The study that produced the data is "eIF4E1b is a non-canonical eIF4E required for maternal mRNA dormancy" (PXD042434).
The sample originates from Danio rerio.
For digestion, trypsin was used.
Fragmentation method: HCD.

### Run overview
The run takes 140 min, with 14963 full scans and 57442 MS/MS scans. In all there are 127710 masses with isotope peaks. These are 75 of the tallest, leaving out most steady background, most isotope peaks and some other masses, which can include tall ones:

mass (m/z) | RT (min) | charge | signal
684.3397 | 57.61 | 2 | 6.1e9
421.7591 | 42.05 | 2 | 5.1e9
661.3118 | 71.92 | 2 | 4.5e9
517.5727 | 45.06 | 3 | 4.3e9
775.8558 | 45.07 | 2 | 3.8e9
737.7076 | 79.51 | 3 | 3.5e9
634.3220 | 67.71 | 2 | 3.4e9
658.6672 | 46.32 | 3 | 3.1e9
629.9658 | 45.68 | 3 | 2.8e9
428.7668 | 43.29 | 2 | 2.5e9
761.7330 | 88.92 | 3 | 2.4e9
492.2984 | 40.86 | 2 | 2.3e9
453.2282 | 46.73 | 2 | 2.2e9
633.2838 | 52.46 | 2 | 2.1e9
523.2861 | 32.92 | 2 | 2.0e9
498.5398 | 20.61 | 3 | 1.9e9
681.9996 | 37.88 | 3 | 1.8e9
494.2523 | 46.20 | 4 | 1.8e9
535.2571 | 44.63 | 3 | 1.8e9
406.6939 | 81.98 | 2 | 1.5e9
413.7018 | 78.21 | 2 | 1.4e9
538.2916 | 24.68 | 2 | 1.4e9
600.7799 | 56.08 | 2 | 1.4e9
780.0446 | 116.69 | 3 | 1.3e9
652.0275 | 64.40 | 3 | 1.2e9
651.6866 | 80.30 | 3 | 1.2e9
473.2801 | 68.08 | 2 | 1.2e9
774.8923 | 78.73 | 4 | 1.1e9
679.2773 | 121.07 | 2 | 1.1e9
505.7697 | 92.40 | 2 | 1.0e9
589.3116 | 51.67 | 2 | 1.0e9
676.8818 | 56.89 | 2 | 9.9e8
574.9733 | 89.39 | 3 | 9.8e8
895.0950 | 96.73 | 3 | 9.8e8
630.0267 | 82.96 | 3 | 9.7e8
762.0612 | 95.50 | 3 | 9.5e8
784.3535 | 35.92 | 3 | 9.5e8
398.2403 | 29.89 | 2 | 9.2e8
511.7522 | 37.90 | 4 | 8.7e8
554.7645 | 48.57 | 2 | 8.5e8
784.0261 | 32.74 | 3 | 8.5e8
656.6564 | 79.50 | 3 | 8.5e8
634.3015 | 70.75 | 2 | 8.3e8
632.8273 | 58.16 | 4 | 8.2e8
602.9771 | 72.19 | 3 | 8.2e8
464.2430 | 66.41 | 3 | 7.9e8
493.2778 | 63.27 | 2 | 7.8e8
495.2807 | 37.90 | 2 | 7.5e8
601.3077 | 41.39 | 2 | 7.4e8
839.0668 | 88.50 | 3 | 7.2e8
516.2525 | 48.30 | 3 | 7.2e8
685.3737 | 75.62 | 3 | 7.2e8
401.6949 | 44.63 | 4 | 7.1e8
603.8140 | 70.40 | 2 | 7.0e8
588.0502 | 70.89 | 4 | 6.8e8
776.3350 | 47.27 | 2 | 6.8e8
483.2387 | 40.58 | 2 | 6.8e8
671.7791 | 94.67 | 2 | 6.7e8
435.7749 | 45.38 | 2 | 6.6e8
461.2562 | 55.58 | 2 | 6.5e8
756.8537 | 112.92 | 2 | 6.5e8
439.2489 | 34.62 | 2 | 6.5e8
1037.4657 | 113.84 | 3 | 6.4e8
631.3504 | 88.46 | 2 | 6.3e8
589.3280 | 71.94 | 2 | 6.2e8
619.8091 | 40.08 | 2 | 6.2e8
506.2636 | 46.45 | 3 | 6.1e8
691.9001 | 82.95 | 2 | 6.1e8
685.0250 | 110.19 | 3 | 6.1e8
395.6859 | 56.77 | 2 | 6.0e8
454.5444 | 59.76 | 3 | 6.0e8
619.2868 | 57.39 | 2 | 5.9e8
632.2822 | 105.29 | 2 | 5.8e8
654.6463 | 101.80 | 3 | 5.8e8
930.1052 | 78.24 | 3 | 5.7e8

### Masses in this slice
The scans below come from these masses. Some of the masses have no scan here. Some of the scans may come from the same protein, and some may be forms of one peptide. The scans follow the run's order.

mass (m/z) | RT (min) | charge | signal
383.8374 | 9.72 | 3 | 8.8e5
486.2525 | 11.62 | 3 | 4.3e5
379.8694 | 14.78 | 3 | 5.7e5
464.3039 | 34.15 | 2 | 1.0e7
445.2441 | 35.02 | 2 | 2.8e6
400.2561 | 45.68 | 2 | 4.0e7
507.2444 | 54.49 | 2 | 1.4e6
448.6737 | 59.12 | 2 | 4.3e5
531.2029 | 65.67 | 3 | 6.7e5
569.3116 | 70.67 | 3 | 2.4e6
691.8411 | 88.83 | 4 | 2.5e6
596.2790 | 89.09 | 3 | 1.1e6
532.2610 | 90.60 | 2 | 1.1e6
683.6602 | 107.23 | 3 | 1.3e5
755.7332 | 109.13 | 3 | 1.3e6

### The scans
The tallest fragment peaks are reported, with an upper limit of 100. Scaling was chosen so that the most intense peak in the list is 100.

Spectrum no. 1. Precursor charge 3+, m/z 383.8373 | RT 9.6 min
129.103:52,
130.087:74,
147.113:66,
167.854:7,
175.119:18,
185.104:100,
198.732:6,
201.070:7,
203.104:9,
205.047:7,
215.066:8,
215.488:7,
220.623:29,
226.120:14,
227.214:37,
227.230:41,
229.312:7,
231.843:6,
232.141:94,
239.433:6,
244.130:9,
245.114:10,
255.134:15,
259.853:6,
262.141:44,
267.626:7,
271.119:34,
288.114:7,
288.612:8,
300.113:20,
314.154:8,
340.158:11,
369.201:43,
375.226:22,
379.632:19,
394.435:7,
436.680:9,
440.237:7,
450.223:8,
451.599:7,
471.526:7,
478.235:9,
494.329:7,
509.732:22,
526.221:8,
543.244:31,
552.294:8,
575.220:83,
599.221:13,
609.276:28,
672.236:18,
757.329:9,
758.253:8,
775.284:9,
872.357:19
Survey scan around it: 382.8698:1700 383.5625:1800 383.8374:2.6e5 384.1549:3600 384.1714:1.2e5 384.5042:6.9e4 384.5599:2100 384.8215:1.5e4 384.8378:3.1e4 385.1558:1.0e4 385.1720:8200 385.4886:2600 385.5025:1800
Peak identities: -
Potential peptides: no peptide assigned

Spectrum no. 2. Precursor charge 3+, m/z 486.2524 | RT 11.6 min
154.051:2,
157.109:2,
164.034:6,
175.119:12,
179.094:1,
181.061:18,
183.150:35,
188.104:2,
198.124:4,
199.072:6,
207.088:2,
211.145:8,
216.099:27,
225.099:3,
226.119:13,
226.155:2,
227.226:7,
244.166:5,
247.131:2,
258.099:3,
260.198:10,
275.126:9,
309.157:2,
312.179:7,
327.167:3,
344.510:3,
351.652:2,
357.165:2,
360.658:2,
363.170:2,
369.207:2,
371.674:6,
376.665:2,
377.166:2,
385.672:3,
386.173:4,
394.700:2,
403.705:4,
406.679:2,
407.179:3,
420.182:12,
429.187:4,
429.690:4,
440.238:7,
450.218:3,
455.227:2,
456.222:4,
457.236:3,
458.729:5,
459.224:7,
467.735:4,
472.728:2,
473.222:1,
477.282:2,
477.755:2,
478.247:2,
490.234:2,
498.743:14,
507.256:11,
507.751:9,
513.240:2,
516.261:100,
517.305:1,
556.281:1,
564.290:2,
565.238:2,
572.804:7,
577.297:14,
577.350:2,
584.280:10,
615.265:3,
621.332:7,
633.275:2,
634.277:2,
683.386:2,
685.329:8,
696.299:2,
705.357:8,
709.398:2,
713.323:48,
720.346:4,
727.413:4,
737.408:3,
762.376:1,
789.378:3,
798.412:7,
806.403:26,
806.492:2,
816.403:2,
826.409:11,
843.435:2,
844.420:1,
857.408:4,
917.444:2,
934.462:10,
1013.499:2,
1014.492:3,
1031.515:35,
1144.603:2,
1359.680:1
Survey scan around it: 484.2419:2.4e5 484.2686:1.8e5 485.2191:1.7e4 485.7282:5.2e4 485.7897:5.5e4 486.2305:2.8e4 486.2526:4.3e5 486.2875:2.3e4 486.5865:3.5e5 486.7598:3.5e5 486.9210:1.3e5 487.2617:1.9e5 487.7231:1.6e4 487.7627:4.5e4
Peak identities: {"175.119": "y1", "312.179": "y2", "440.238": "y3", "577.297": "y4", "705.357": "y5", "806.403": "y6", "403.705": "y6 2+", "934.462": "y7", "467.735": "y7 2+", "1031.515": "y8", "516.261": "y8 2+", "1144.603": "y9", "572.804": "y9 2+", "621.332": "y10 2+", "216.099": "b2", "157.109": "y1-H2O", "789.378": "y6-NH3", "394.700": "y6-H2O 2+", "917.444": "y7-NH3", "458.729": "y7-H2O 2+", "459.224": "y7-NH3 2+", "1013.499": "y8-H2O", "1014.492": "y8-NH3", "507.256": "y8-H2O 2+", "507.751": "y8-NH3 2+", "199.072": "b2-NH3", "564.290": "b10-H2O 2+", "188.104": "a2", "183.150": "int(PL-CO)", "198.124": "int(QP-CO)", "211.145": "int(PL)", "226.119": "int(QP)", "309.157": "int(PQT-H2O)", "327.167": "int(PQT)", "455.227": "int(PQTQ)", "720.346": "int(PQTQHQ)"}
Potential peptides:
- SQPLPQTQHQHR (99%)

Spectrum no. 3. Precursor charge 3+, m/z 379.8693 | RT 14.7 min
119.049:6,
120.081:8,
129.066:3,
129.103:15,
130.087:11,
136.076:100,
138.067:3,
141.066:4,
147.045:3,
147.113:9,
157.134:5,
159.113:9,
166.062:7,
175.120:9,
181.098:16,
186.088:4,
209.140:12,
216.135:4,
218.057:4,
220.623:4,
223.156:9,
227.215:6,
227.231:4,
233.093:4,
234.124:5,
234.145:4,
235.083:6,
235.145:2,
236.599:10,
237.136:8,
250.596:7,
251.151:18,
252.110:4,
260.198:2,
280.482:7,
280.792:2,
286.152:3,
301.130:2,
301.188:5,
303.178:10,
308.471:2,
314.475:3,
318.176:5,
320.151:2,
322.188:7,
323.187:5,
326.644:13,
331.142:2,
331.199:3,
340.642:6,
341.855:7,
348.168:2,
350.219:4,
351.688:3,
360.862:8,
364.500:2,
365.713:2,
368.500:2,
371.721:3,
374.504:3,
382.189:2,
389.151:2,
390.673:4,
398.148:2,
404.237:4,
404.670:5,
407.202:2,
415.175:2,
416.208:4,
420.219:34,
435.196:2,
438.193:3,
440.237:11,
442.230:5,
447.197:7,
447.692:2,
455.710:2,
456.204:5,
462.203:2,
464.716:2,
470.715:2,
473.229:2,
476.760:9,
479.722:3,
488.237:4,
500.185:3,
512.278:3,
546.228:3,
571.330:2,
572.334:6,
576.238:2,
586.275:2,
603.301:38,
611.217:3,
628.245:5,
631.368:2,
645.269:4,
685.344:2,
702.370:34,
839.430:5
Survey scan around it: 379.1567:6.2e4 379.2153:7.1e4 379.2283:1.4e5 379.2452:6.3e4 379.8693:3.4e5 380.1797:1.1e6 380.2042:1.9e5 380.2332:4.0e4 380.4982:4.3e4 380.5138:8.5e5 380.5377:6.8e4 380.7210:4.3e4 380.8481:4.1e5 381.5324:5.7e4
Peak identities: {"175.120": "y1", "303.178": "y2", "440.237": "y3", "220.623": "y3 2+", "603.301": "y4", "702.370": "y5", "351.688": "y5 2+", "839.430": "y6", "420.219": "y6 2+", "476.760": "y7 2+", "318.176": "y7 3+", "512.278": "y8 2+", "341.855": "y8 3+", "360.862": "y9 3+", "186.088": "b3", "286.152": "y2-NH3", "586.275": "y4-NH3", "685.344": "y5-NH3", "129.066": "int(GA)", "209.140": "int(HV-CO)", "223.156": "int(LH-CO)", "237.136": "int(HV)", "251.151": "int(LH)", "301.130": "int(YH)", "322.188": "int(ALH)", "350.219": "int(LHV)", "136.076": "Y immonium"}
Potential peptides:
- GGALHVYHQR (99%)

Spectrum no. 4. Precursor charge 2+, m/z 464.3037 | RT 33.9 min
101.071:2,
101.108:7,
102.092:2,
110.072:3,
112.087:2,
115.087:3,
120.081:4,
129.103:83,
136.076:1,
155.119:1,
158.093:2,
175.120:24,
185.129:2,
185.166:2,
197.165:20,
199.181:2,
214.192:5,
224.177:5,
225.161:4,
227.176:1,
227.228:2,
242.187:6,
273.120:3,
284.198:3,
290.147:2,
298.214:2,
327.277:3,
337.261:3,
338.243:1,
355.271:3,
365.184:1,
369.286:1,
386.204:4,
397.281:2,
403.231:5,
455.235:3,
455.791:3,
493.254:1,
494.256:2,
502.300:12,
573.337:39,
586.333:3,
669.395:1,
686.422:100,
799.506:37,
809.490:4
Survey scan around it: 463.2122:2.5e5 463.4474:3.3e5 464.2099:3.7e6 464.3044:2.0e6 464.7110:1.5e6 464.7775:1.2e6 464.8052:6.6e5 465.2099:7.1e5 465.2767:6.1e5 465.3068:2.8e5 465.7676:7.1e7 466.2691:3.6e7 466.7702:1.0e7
Peak identities: {"175.120": "y1", "403.231": "y3", "502.300": "y4", "573.337": "y5", "686.422": "y6", "799.506": "y7", "242.187": "b2", "355.271": "b3", "158.093": "y1-NH3", "386.204": "y3-NH3", "669.395": "y6-NH3", "224.177": "b2-H2O", "225.161": "b2-NH3", "337.261": "b3-H2O", "338.243": "b3-NH3", "101.108": "a1", "214.192": "a2", "327.277": "a3", "455.791": "prec-NH3 2+", "185.129": "int(LA)", "199.181": "int(IL-CO)", "227.176": "int(IL)", "284.198": "int(LAV)", "298.214": "int(ILA)", "397.281": "int(ILAV)", "112.087": "R-NH3 immonium"}
Potential peptides:
- KILAVDIR (60%)
- KILAVIDR (25%)
- KLLDIVAR (15%)

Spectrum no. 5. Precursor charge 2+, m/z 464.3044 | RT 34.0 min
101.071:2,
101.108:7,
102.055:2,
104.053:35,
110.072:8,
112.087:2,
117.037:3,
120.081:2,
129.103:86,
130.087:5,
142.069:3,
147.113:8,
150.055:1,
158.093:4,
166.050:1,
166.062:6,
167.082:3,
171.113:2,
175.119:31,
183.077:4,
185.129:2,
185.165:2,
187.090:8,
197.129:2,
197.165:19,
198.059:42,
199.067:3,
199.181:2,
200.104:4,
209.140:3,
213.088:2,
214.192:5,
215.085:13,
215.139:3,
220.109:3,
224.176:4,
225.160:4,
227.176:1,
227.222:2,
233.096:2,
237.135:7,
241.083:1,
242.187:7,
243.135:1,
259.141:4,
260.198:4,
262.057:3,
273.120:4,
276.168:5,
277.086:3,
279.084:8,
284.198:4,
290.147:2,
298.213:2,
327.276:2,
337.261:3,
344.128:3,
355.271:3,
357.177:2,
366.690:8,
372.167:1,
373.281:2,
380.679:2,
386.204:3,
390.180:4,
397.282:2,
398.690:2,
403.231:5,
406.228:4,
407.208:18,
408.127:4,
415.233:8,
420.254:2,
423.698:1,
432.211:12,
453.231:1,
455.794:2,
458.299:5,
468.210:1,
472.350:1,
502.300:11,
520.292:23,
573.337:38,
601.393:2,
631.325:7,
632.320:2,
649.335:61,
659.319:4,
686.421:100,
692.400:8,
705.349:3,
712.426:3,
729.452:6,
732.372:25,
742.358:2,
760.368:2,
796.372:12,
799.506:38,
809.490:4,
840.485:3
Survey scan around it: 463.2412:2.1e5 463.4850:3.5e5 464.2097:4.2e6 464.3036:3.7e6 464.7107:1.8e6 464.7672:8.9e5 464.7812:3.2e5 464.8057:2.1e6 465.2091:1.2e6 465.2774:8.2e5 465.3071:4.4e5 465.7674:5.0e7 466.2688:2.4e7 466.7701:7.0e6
Peak identities: {"175.119": "y1", "403.231": "y3", "502.300": "y4", "573.337": "y5", "686.421": "y6", "799.506": "y7", "242.187": "b2", "355.271": "b3", "158.093": "y1-NH3", "386.204": "y3-NH3", "224.176": "b2-H2O", "225.160": "b2-NH3", "337.261": "b3-H2O", "101.108": "a1", "214.192": "a2", "327.276": "a3", "455.794": "prec-NH3 2+", "284.198": "int(LAV)", "298.213": "int(ILA)", "397.282": "int(ILAV)", "112.087": "R-NH3 immonium"}
Potential peptides:
- KILAVDIR (50%)
- KLLDIVAR (35%)
- KILAVIDR (10%)

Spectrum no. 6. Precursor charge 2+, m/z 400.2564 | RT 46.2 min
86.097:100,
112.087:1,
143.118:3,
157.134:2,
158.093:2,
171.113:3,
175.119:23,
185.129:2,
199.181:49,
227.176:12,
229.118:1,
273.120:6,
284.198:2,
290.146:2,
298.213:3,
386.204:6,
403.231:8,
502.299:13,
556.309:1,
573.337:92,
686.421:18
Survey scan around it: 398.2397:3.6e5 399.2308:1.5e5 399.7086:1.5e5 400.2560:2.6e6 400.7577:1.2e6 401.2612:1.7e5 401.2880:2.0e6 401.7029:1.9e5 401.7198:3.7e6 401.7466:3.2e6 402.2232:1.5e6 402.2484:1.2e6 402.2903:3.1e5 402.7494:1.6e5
Peak identities: {"175.119": "y1", "403.231": "y3", "502.299": "y4", "573.337": "y5", "686.421": "y6", "227.176": "b2", "298.213": "b3", "158.093": "y1-NH3", "386.204": "y3-NH3", "556.309": "y5-NH3", "199.181": "a2", "143.118": "int(AV-CO)", "157.134": "int(LA-CO)", "171.113": "int(AV)", "185.129": "int(LA)", "229.118": "int(DI)", "284.198": "int(LAV)", "86.097": "L/I immonium", "112.087": "R-NH3 immonium"}
Potential peptides:
- ILAVDIR (60%)
- ILAVIDR (10%)
- LLIGLDR (10%)

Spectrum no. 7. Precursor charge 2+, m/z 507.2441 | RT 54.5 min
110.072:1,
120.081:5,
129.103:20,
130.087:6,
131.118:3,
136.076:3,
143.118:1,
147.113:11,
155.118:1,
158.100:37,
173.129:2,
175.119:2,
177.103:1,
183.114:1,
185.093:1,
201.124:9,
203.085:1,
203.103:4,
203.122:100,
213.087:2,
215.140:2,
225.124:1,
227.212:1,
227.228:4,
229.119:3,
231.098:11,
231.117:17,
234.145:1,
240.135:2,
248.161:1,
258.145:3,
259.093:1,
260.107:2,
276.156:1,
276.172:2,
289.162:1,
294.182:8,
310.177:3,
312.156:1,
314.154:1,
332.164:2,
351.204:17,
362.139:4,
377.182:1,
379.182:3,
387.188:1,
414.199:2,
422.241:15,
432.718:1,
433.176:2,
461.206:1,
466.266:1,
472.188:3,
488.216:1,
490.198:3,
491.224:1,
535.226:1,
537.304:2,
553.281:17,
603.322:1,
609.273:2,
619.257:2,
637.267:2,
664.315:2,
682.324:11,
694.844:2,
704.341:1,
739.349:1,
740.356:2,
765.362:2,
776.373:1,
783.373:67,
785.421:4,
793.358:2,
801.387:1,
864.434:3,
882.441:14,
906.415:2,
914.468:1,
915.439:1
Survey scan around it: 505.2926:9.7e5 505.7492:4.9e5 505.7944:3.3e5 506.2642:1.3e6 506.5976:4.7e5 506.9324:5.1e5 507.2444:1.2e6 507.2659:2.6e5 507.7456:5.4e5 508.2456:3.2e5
Peak identities: {"147.113": "y1", "294.182": "y2", "351.204": "y3", "422.241": "y4", "553.281": "y5", "682.324": "y6", "783.373": "y7", "882.441": "y8", "231.117": "b2", "332.164": "b3", "461.206": "b4", "129.103": "y1-H2O", "130.087": "y1-NH3", "276.172": "y2-H2O", "664.315": "y6-H2O", "765.362": "y7-H2O", "864.434": "y8-H2O", "432.718": "y8-H2O 2+", "314.154": "b3-H2O", "203.122": "a2", "173.129": "int(VT-CO)", "183.114": "int(VT-H2O)", "201.124": "int(VT)", "203.085": "int(MA)", "203.103": "int(TE-CO)", "213.087": "int(TE-H2O)", "231.098": "int(TE)", "260.107": "int(MAG)", "362.139": "int(TEM)", "433.176": "int(TEMA)", "120.081": "F immonium"}
Potential peptides:
- MVTEMAGFK (99%)

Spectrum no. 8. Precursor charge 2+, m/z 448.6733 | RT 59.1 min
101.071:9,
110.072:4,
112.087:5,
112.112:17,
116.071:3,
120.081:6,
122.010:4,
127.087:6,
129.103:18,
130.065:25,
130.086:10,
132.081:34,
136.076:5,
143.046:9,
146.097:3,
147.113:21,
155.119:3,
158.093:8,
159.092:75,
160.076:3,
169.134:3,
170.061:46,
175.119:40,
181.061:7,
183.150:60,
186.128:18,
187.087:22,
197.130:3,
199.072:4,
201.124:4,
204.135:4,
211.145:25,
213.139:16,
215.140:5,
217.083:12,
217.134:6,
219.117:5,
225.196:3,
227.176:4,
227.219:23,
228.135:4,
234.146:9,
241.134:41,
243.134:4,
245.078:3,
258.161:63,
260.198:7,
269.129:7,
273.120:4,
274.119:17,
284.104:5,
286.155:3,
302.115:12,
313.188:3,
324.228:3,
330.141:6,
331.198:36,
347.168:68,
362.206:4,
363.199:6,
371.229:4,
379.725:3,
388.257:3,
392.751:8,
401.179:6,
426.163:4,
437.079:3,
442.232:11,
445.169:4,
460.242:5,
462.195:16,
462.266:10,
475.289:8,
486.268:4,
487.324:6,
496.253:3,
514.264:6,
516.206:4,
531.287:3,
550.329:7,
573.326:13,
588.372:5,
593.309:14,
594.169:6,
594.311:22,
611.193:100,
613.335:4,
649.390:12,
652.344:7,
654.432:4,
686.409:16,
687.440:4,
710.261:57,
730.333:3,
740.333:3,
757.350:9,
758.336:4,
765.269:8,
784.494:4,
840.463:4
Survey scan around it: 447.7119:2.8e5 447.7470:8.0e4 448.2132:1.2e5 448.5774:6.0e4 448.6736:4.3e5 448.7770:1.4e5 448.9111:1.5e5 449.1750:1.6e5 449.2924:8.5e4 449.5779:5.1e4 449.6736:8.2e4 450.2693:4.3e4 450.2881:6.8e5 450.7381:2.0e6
Peak identities: {"175.119": "y1", "347.168": "y3", "462.195": "y4", "611.193": "y5", "710.261": "y6", "286.155": "b2", "158.093": "y1-NH3", "273.120": "y2-NH3", "330.141": "y3-NH3", "445.169": "y4-NH3", "594.169": "y5-NH3", "258.161": "a2", "437.079": "int(C[+45.9877]DGD)", "112.087": "R-NH3 immonium", "159.092": "W immonium"}
Potential peptides:
- WVC[+45.9877]DGDR (90%)

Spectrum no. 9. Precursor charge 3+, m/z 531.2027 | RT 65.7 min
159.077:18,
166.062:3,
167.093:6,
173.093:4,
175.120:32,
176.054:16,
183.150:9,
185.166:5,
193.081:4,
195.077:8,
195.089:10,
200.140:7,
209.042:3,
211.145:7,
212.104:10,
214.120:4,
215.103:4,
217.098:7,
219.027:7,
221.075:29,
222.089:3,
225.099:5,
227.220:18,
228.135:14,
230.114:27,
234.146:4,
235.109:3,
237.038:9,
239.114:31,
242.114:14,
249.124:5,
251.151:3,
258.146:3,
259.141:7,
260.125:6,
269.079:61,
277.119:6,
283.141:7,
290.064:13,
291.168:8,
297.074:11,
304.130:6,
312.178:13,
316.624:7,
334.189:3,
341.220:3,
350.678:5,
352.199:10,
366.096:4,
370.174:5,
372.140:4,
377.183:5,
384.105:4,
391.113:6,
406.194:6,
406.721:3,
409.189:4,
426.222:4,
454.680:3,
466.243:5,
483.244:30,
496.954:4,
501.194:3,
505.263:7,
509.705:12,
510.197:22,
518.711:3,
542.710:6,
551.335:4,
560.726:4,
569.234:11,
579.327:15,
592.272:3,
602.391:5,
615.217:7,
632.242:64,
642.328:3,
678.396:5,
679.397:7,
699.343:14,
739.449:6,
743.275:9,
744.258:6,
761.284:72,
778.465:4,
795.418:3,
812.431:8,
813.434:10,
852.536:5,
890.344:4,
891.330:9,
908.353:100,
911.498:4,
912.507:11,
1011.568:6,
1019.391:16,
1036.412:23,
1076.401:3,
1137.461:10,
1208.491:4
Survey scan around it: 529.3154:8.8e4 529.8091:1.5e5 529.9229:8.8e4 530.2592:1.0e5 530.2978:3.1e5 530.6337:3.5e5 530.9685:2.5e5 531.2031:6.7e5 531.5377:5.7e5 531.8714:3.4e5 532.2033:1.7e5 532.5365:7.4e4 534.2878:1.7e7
Peak identities: {"175.120": "y1", "312.178": "y2", "426.222": "y3", "483.244": "y4", "632.242": "y5", "316.624": "y5 2+", "761.284": "y6", "908.353": "y7", "454.680": "y7 2+", "1036.412": "y8", "518.711": "y8 2+", "1137.461": "y9", "569.234": "y9 2+", "1208.491": "y10", "297.074": "b2", "384.105": "b3", "615.217": "y5-NH3", "743.275": "y6-H2O", "744.258": "y6-NH3", "372.140": "y6-H2O 2+", "890.344": "y7-H2O", "891.330": "y7-NH3", "1019.391": "y8-NH3", "509.705": "y8-H2O 2+", "510.197": "y8-NH3 2+", "560.726": "y9-NH3 2+", "366.096": "b3-H2O", "269.079": "a2", "159.077": "int(SA)", "173.093": "int(AT)", "209.042": "int(C[+45.9877]S-CO)", "212.104": "int(TQ-H2O)", "219.027": "int(C[+45.9877]S-H2O)", "230.114": "int(TQ)", "237.038": "int(C[+45.9877]S)", "242.114": "int(SAT-H2O)", "249.124": "int(FE-CO)", "260.125": "int(SAT)", "277.119": "int(FE)", "377.183": "int(TQF)"}
Potential peptides:
- FC[+45.9877]SATQFEC[+45.9877]GNHR (90%)

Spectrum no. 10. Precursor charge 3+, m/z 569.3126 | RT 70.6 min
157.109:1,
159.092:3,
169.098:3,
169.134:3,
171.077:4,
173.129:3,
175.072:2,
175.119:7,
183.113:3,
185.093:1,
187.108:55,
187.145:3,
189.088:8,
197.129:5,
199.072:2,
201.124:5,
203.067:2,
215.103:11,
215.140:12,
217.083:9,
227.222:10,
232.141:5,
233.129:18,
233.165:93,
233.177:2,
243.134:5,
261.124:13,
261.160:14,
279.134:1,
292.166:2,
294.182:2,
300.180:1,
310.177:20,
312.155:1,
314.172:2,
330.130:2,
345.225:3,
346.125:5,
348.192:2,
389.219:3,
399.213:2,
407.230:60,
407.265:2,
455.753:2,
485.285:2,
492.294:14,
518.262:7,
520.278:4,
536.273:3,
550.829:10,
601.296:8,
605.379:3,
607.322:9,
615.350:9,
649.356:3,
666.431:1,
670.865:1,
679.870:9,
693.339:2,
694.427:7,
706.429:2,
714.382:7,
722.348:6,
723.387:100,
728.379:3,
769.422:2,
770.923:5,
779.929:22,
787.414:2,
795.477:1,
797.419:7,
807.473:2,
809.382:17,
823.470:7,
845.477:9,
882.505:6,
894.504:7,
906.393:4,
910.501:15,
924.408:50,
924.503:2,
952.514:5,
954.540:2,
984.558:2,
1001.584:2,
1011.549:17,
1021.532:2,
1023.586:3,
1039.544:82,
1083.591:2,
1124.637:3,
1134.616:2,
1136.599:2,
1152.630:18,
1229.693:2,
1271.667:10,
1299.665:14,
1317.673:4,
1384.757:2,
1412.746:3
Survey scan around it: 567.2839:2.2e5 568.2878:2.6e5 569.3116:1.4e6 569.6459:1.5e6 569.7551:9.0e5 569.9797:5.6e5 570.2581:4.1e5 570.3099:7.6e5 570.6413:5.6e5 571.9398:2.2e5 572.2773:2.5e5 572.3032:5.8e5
Peak identities: {"310.177": "y2", "407.230": "y3", "536.273": "y4", "649.356": "y5", "845.477": "y7", "1001.584": "y8", "550.829": "y9 2+", "1229.693": "y10", "615.350": "y10 2+", "679.870": "y11 2+", "723.387": "y12 2+", "779.929": "y13 2+", "261.160": "b2", "348.192": "b3", "292.166": "y2-H2O", "389.219": "y3-H2O", "518.262": "y4-H2O", "984.558": "y8-NH3", "492.294": "y8-H2O 2+", "670.865": "y11-H2O 2+", "714.382": "y12-H2O 2+", "770.923": "y13-H2O 2+", "520.278": "b9-H2O 2+", "233.165": "a2", "169.134": "int(PV-CO)", "173.129": "int(LS-CO)", "183.113": "int(LS-H2O)", "189.088": "int(SE-CO)", "197.129": "int(PV)", "199.072": "int(SE-H2O)", "201.124": "int(LS)", "215.140": "int(LE-CO)", "217.083": "int(SE)", "233.129": "int(PY-CO)", "243.134": "int(LE)", "261.124": "int(PY)", "346.125": "int(SEE)"}
Potential peptides:
- FLSEEVRPVLEPYK (99%)
Likely interfering peptide: DVDSDDFLGR, 2+, precursor 569.76. Ions: y1 175.119, b2 215.103, y2 232.141, b3 330.130, y3 345.225, y5 607.322, y6 722.348, y7 809.382, y8 924.408

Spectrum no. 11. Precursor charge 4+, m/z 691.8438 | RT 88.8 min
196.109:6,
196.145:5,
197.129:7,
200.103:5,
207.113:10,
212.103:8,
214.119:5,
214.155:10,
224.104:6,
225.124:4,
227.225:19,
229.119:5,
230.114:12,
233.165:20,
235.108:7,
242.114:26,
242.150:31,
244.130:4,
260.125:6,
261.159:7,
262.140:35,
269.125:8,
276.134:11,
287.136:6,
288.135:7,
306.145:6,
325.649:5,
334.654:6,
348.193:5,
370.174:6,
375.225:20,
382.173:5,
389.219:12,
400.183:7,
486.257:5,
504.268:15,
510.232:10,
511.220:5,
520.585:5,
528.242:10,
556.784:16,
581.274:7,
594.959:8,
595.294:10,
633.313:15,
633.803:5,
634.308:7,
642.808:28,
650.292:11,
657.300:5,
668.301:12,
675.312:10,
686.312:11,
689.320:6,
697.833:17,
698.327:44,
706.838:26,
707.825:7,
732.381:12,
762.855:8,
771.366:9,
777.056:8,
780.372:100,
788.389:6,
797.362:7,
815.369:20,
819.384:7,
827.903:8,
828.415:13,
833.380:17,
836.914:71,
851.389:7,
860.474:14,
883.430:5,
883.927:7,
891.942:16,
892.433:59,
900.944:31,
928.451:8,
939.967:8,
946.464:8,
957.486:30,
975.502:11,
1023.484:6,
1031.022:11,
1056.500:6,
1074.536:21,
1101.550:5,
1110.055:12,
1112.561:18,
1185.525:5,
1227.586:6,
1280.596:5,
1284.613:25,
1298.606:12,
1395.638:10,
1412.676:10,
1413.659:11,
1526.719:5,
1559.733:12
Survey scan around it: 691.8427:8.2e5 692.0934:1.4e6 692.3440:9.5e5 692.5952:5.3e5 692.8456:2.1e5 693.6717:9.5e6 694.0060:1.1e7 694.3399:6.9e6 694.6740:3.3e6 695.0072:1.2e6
Peak identities: {"262.140": "y2", "375.225": "y3", "504.268": "y4", "633.313": "y5", "732.381": "y6", "860.474": "y7", "975.502": "y8", "1112.561": "y9", "556.784": "y9 2+", "1227.586": "y10", "1284.613": "y11", "642.808": "y11 2+", "1412.676": "y12", "706.838": "y12 2+", "1559.733": "y13", "780.372": "y13 2+", "520.585": "y13 3+", "836.914": "y14 2+", "900.944": "y15 2+", "957.486": "y16 2+", "1031.022": "y17 2+", "1074.536": "y18 2+", "1110.055": "y19 2+", "260.125": "b3", "851.389": "b9", "244.130": "y2-H2O", "486.257": "y4-H2O", "633.803": "y11-H2O 2+", "1395.638": "y12-NH3", "697.833": "y12-H2O 2+", "698.327": "y12-NH3 2+", "771.366": "y13-H2O 2+", "827.903": "y14-H2O 2+", "891.942": "y15-H2O 2+", "892.433": "y15-NH3 2+", "1101.550": "y19-NH3 2+", "242.114": "b3-H2O", "400.183": "b5-H2O", "528.242": "b6-H2O", "686.312": "b8-H2O", "833.380": "b9-H2O", "946.464": "b10-H2O", "200.103": "int(QA)", "207.113": "int(SF-CO)", "212.103": "int(TQ-H2O)", "214.155": "int(LQ-CO)", "229.119": "int(VE)", "230.114": "int(TQ)", "233.165": "int(FL-CO)", "235.108": "int(SF)", "242.150": "int(LQ)", "261.159": "int(FL)", "269.125": "int(GTQ-H2O)", "276.134": "int(FQ)", "287.136": "int(GTQ)", "288.135": "int(ASF-H2O)", "306.145": "int(ASF)", "348.193": "int(SFL)", "389.219": "int(FLQ)", "634.308": "y11-H2O 2+ 13C"}
Potential peptides:
- GTTGTQASFLQLFQGDHDKVEELDK (99%)

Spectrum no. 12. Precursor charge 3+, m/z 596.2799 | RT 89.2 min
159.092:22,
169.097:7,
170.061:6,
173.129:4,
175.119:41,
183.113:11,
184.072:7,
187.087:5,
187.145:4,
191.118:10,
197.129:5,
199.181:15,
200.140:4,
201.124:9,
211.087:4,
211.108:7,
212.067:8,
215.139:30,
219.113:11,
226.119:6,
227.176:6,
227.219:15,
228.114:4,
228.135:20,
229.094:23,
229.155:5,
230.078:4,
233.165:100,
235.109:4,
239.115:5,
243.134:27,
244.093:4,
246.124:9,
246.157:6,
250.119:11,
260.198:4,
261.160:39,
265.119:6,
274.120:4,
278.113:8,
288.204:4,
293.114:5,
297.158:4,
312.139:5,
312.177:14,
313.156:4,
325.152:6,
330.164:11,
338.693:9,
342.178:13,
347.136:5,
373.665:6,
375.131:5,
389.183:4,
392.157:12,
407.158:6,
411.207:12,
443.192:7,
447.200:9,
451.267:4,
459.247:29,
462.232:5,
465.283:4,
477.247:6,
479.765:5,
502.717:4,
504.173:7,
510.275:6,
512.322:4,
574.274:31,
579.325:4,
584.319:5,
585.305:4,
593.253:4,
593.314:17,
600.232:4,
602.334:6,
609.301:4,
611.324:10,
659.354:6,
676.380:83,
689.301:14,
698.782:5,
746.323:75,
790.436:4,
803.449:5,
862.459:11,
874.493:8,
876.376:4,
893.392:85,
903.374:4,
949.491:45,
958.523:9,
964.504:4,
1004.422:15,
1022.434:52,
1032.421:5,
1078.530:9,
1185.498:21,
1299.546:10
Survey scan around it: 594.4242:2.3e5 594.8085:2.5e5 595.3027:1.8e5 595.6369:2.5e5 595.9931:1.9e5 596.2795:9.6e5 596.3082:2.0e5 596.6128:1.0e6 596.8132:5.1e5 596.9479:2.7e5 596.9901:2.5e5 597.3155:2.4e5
Peak identities: {"175.119": "y1", "312.177": "y2", "459.247": "y3", "574.274": "y4", "689.301": "y5", "746.323": "y6", "373.665": "y6 2+", "893.392": "y7", "447.200": "y7 2+", "1022.434": "y8", "1185.498": "y9", "593.253": "y9 2+", "1299.546": "y10", "261.160": "b2", "602.334": "b5", "1004.422": "y8-H2O", "502.717": "y8-H2O 2+", "698.782": "y11-NH3 2+", "584.319": "b5-H2O", "585.305": "b5-NH3", "233.165": "a2", "199.181": "int(LL-CO)", "200.140": "int(LN-CO)", "227.176": "int(LL)", "228.135": "int(LN)", "229.094": "int(NN)", "250.119": "int(NY-CO)", "265.119": "int(YE-CO)", "278.113": "int(NY)", "293.114": "int(YE)", "342.178": "int(LNN)", "392.157": "int(NNY)", "407.158": "int(NYE)"}
Potential peptides:
- FLLNNYEFGDDFHR (99%)

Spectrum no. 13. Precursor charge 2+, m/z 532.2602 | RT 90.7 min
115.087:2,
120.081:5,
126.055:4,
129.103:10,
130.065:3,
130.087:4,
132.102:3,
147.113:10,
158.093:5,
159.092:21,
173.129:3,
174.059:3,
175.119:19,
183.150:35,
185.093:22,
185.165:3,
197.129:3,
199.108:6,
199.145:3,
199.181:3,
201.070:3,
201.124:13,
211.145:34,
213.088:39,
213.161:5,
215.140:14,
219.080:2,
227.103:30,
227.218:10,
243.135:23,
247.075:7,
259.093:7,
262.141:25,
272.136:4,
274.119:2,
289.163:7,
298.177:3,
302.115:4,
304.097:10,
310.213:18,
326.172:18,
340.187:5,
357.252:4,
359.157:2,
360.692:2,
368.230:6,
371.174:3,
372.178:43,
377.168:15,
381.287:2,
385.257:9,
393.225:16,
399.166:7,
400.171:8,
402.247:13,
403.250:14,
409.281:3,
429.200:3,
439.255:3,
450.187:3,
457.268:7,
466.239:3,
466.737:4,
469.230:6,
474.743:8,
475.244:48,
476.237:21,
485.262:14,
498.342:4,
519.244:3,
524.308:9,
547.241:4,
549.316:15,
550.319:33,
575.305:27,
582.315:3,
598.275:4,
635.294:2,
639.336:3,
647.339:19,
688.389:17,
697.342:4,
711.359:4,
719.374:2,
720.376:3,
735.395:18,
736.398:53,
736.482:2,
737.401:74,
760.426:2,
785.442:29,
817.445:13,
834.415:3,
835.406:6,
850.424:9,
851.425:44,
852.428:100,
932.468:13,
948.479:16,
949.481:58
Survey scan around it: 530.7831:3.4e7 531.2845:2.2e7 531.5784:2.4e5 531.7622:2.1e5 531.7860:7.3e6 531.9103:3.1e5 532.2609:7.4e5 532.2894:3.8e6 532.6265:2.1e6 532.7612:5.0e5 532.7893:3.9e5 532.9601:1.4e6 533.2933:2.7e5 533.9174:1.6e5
Peak identities: {"175.119": "y1", "385.257": "y3", "498.342": "y4", "647.339": "y5", "760.426": "y6", "817.445": "y7", "932.468": "y8", "466.737": "y8 2+", "247.075": "b2", "304.097": "b3", "158.093": "y1-NH3", "368.230": "y3-NH3", "399.166": "b4-H2O", "219.080": "a2"}
Potential peptides:
- MDGLC[+45.9877]IPLR (90%)
Likely interfering peptide: IPDWFLNR, 2+, precursor 530.78. Ions: b2 211.145, y2 289.163, b3 326.172, y3 402.247, y4 549.316, y5 735.395, y6 850.424

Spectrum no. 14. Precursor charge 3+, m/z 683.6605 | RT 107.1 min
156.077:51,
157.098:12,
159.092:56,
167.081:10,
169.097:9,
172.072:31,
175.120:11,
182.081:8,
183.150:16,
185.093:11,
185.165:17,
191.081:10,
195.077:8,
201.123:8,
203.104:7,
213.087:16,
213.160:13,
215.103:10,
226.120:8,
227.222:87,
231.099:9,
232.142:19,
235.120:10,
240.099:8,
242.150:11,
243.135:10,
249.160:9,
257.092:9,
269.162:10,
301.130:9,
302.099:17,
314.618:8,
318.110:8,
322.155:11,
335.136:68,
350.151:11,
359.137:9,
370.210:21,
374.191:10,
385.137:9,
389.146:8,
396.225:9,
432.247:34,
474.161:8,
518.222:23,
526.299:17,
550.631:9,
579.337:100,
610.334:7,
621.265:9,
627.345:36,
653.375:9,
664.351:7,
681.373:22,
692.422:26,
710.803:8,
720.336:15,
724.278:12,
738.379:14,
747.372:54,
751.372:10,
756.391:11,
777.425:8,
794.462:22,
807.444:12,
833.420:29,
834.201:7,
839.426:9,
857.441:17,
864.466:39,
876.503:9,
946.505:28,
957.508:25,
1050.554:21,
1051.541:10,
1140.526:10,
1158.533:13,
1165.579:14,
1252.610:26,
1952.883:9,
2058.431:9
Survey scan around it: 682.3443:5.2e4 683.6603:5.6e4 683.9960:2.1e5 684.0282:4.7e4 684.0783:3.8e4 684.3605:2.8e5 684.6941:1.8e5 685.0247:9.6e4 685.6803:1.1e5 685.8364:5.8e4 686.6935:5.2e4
Peak identities: {"175.120": "y1", "232.142": "y2", "579.337": "y5", "692.422": "y6", "807.444": "y7", "864.466": "y8", "1050.554": "y9", "1165.579": "y10", "1252.610": "y11", "172.072": "b2", "335.136": "b3", "318.110": "b3-NH3", "359.137": "int(DWG)", "389.146": "int(WSD)", "474.161": "int(DWGD)", "159.092": "W immonium"}
Potential peptides:
- NGYLYWSDWGDIPHIGR (99%)
Likely interfering peptide: WFGSDMLQQPLPSMPSTK, 3+, precursor 684.00. Ions: y4 432.247, b6 724.278, y7 747.372, y9 957.508

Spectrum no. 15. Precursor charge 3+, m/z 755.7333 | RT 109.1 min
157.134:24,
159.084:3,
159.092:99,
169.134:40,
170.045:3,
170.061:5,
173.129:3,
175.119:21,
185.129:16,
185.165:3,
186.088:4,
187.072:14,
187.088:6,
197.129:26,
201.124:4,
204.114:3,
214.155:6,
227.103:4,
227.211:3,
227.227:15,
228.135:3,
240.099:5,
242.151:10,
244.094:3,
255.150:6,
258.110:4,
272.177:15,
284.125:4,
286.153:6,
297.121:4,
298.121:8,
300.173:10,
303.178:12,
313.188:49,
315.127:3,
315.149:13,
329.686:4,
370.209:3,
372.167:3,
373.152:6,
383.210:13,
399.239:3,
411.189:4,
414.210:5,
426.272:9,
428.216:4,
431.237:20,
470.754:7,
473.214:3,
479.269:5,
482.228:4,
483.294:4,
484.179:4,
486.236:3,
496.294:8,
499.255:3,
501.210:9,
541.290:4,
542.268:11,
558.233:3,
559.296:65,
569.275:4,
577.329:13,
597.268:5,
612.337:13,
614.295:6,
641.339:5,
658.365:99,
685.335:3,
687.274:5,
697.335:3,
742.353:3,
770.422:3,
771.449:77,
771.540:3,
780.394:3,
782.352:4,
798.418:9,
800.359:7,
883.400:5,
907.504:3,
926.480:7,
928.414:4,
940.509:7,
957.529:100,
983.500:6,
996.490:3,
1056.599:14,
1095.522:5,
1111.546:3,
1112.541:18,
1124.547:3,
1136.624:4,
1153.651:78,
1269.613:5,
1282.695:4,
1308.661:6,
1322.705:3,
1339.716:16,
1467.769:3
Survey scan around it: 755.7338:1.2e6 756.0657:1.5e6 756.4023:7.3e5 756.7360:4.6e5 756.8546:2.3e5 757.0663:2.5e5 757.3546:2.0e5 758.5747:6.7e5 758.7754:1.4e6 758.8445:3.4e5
Peak identities: -
Potential peptides: not identified

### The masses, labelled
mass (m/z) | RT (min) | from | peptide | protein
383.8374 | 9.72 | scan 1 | no label | -
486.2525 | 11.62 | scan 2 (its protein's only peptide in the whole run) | SQPLPQTQHQHR | tbc1d5 (rests on one peptide)
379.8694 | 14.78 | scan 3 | GGALHVYHQR | lrp1aa
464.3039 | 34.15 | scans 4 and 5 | KILAVDIR (uncertain) | tbck, if the peptide is right
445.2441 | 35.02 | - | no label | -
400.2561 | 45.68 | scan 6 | ILAVDIR (uncertain) | tbck, if the peptide is right
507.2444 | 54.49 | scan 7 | MVTEMAGFK | adsl
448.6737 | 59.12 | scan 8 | WVC[+45.9877]DGDR | lrp1aa
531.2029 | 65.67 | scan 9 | FC[+45.9877]SATQFEC[+45.9877]GNHR | lrp1aa
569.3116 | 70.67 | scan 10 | FLSEEVRPVLEPYK | adsl
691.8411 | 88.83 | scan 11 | GTTGTQASFLQLFQGDHDKVEELDK | adsl
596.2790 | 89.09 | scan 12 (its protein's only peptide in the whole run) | FLLNNYEFGDDFHR | srpra (rests on one peptide)
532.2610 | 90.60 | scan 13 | MDGLC[+45.9877]IPLR | lrp1aa
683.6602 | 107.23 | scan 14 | NGYLYWSDWGDIPHIGR | lrp1aa
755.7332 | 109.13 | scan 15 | no label | -

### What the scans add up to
- Scans 3, 8, 9, 13 and 14: 5 peptides of Prolow-density lipoprotein receptor-related protein 1 isoform X1 (lrp1aa, A0AC58GRC7). These scans cover residues 469-478, 1094-1102, 2752-2764, 2811-2817 and 3175-3191 of its 4578 residues.
- Scans 7, 10 and 11: 3 peptides of Adenylosuccinate lyase (adsl, F1R293). These scans cover residues 198-231 and 458-471 of its 482 residues.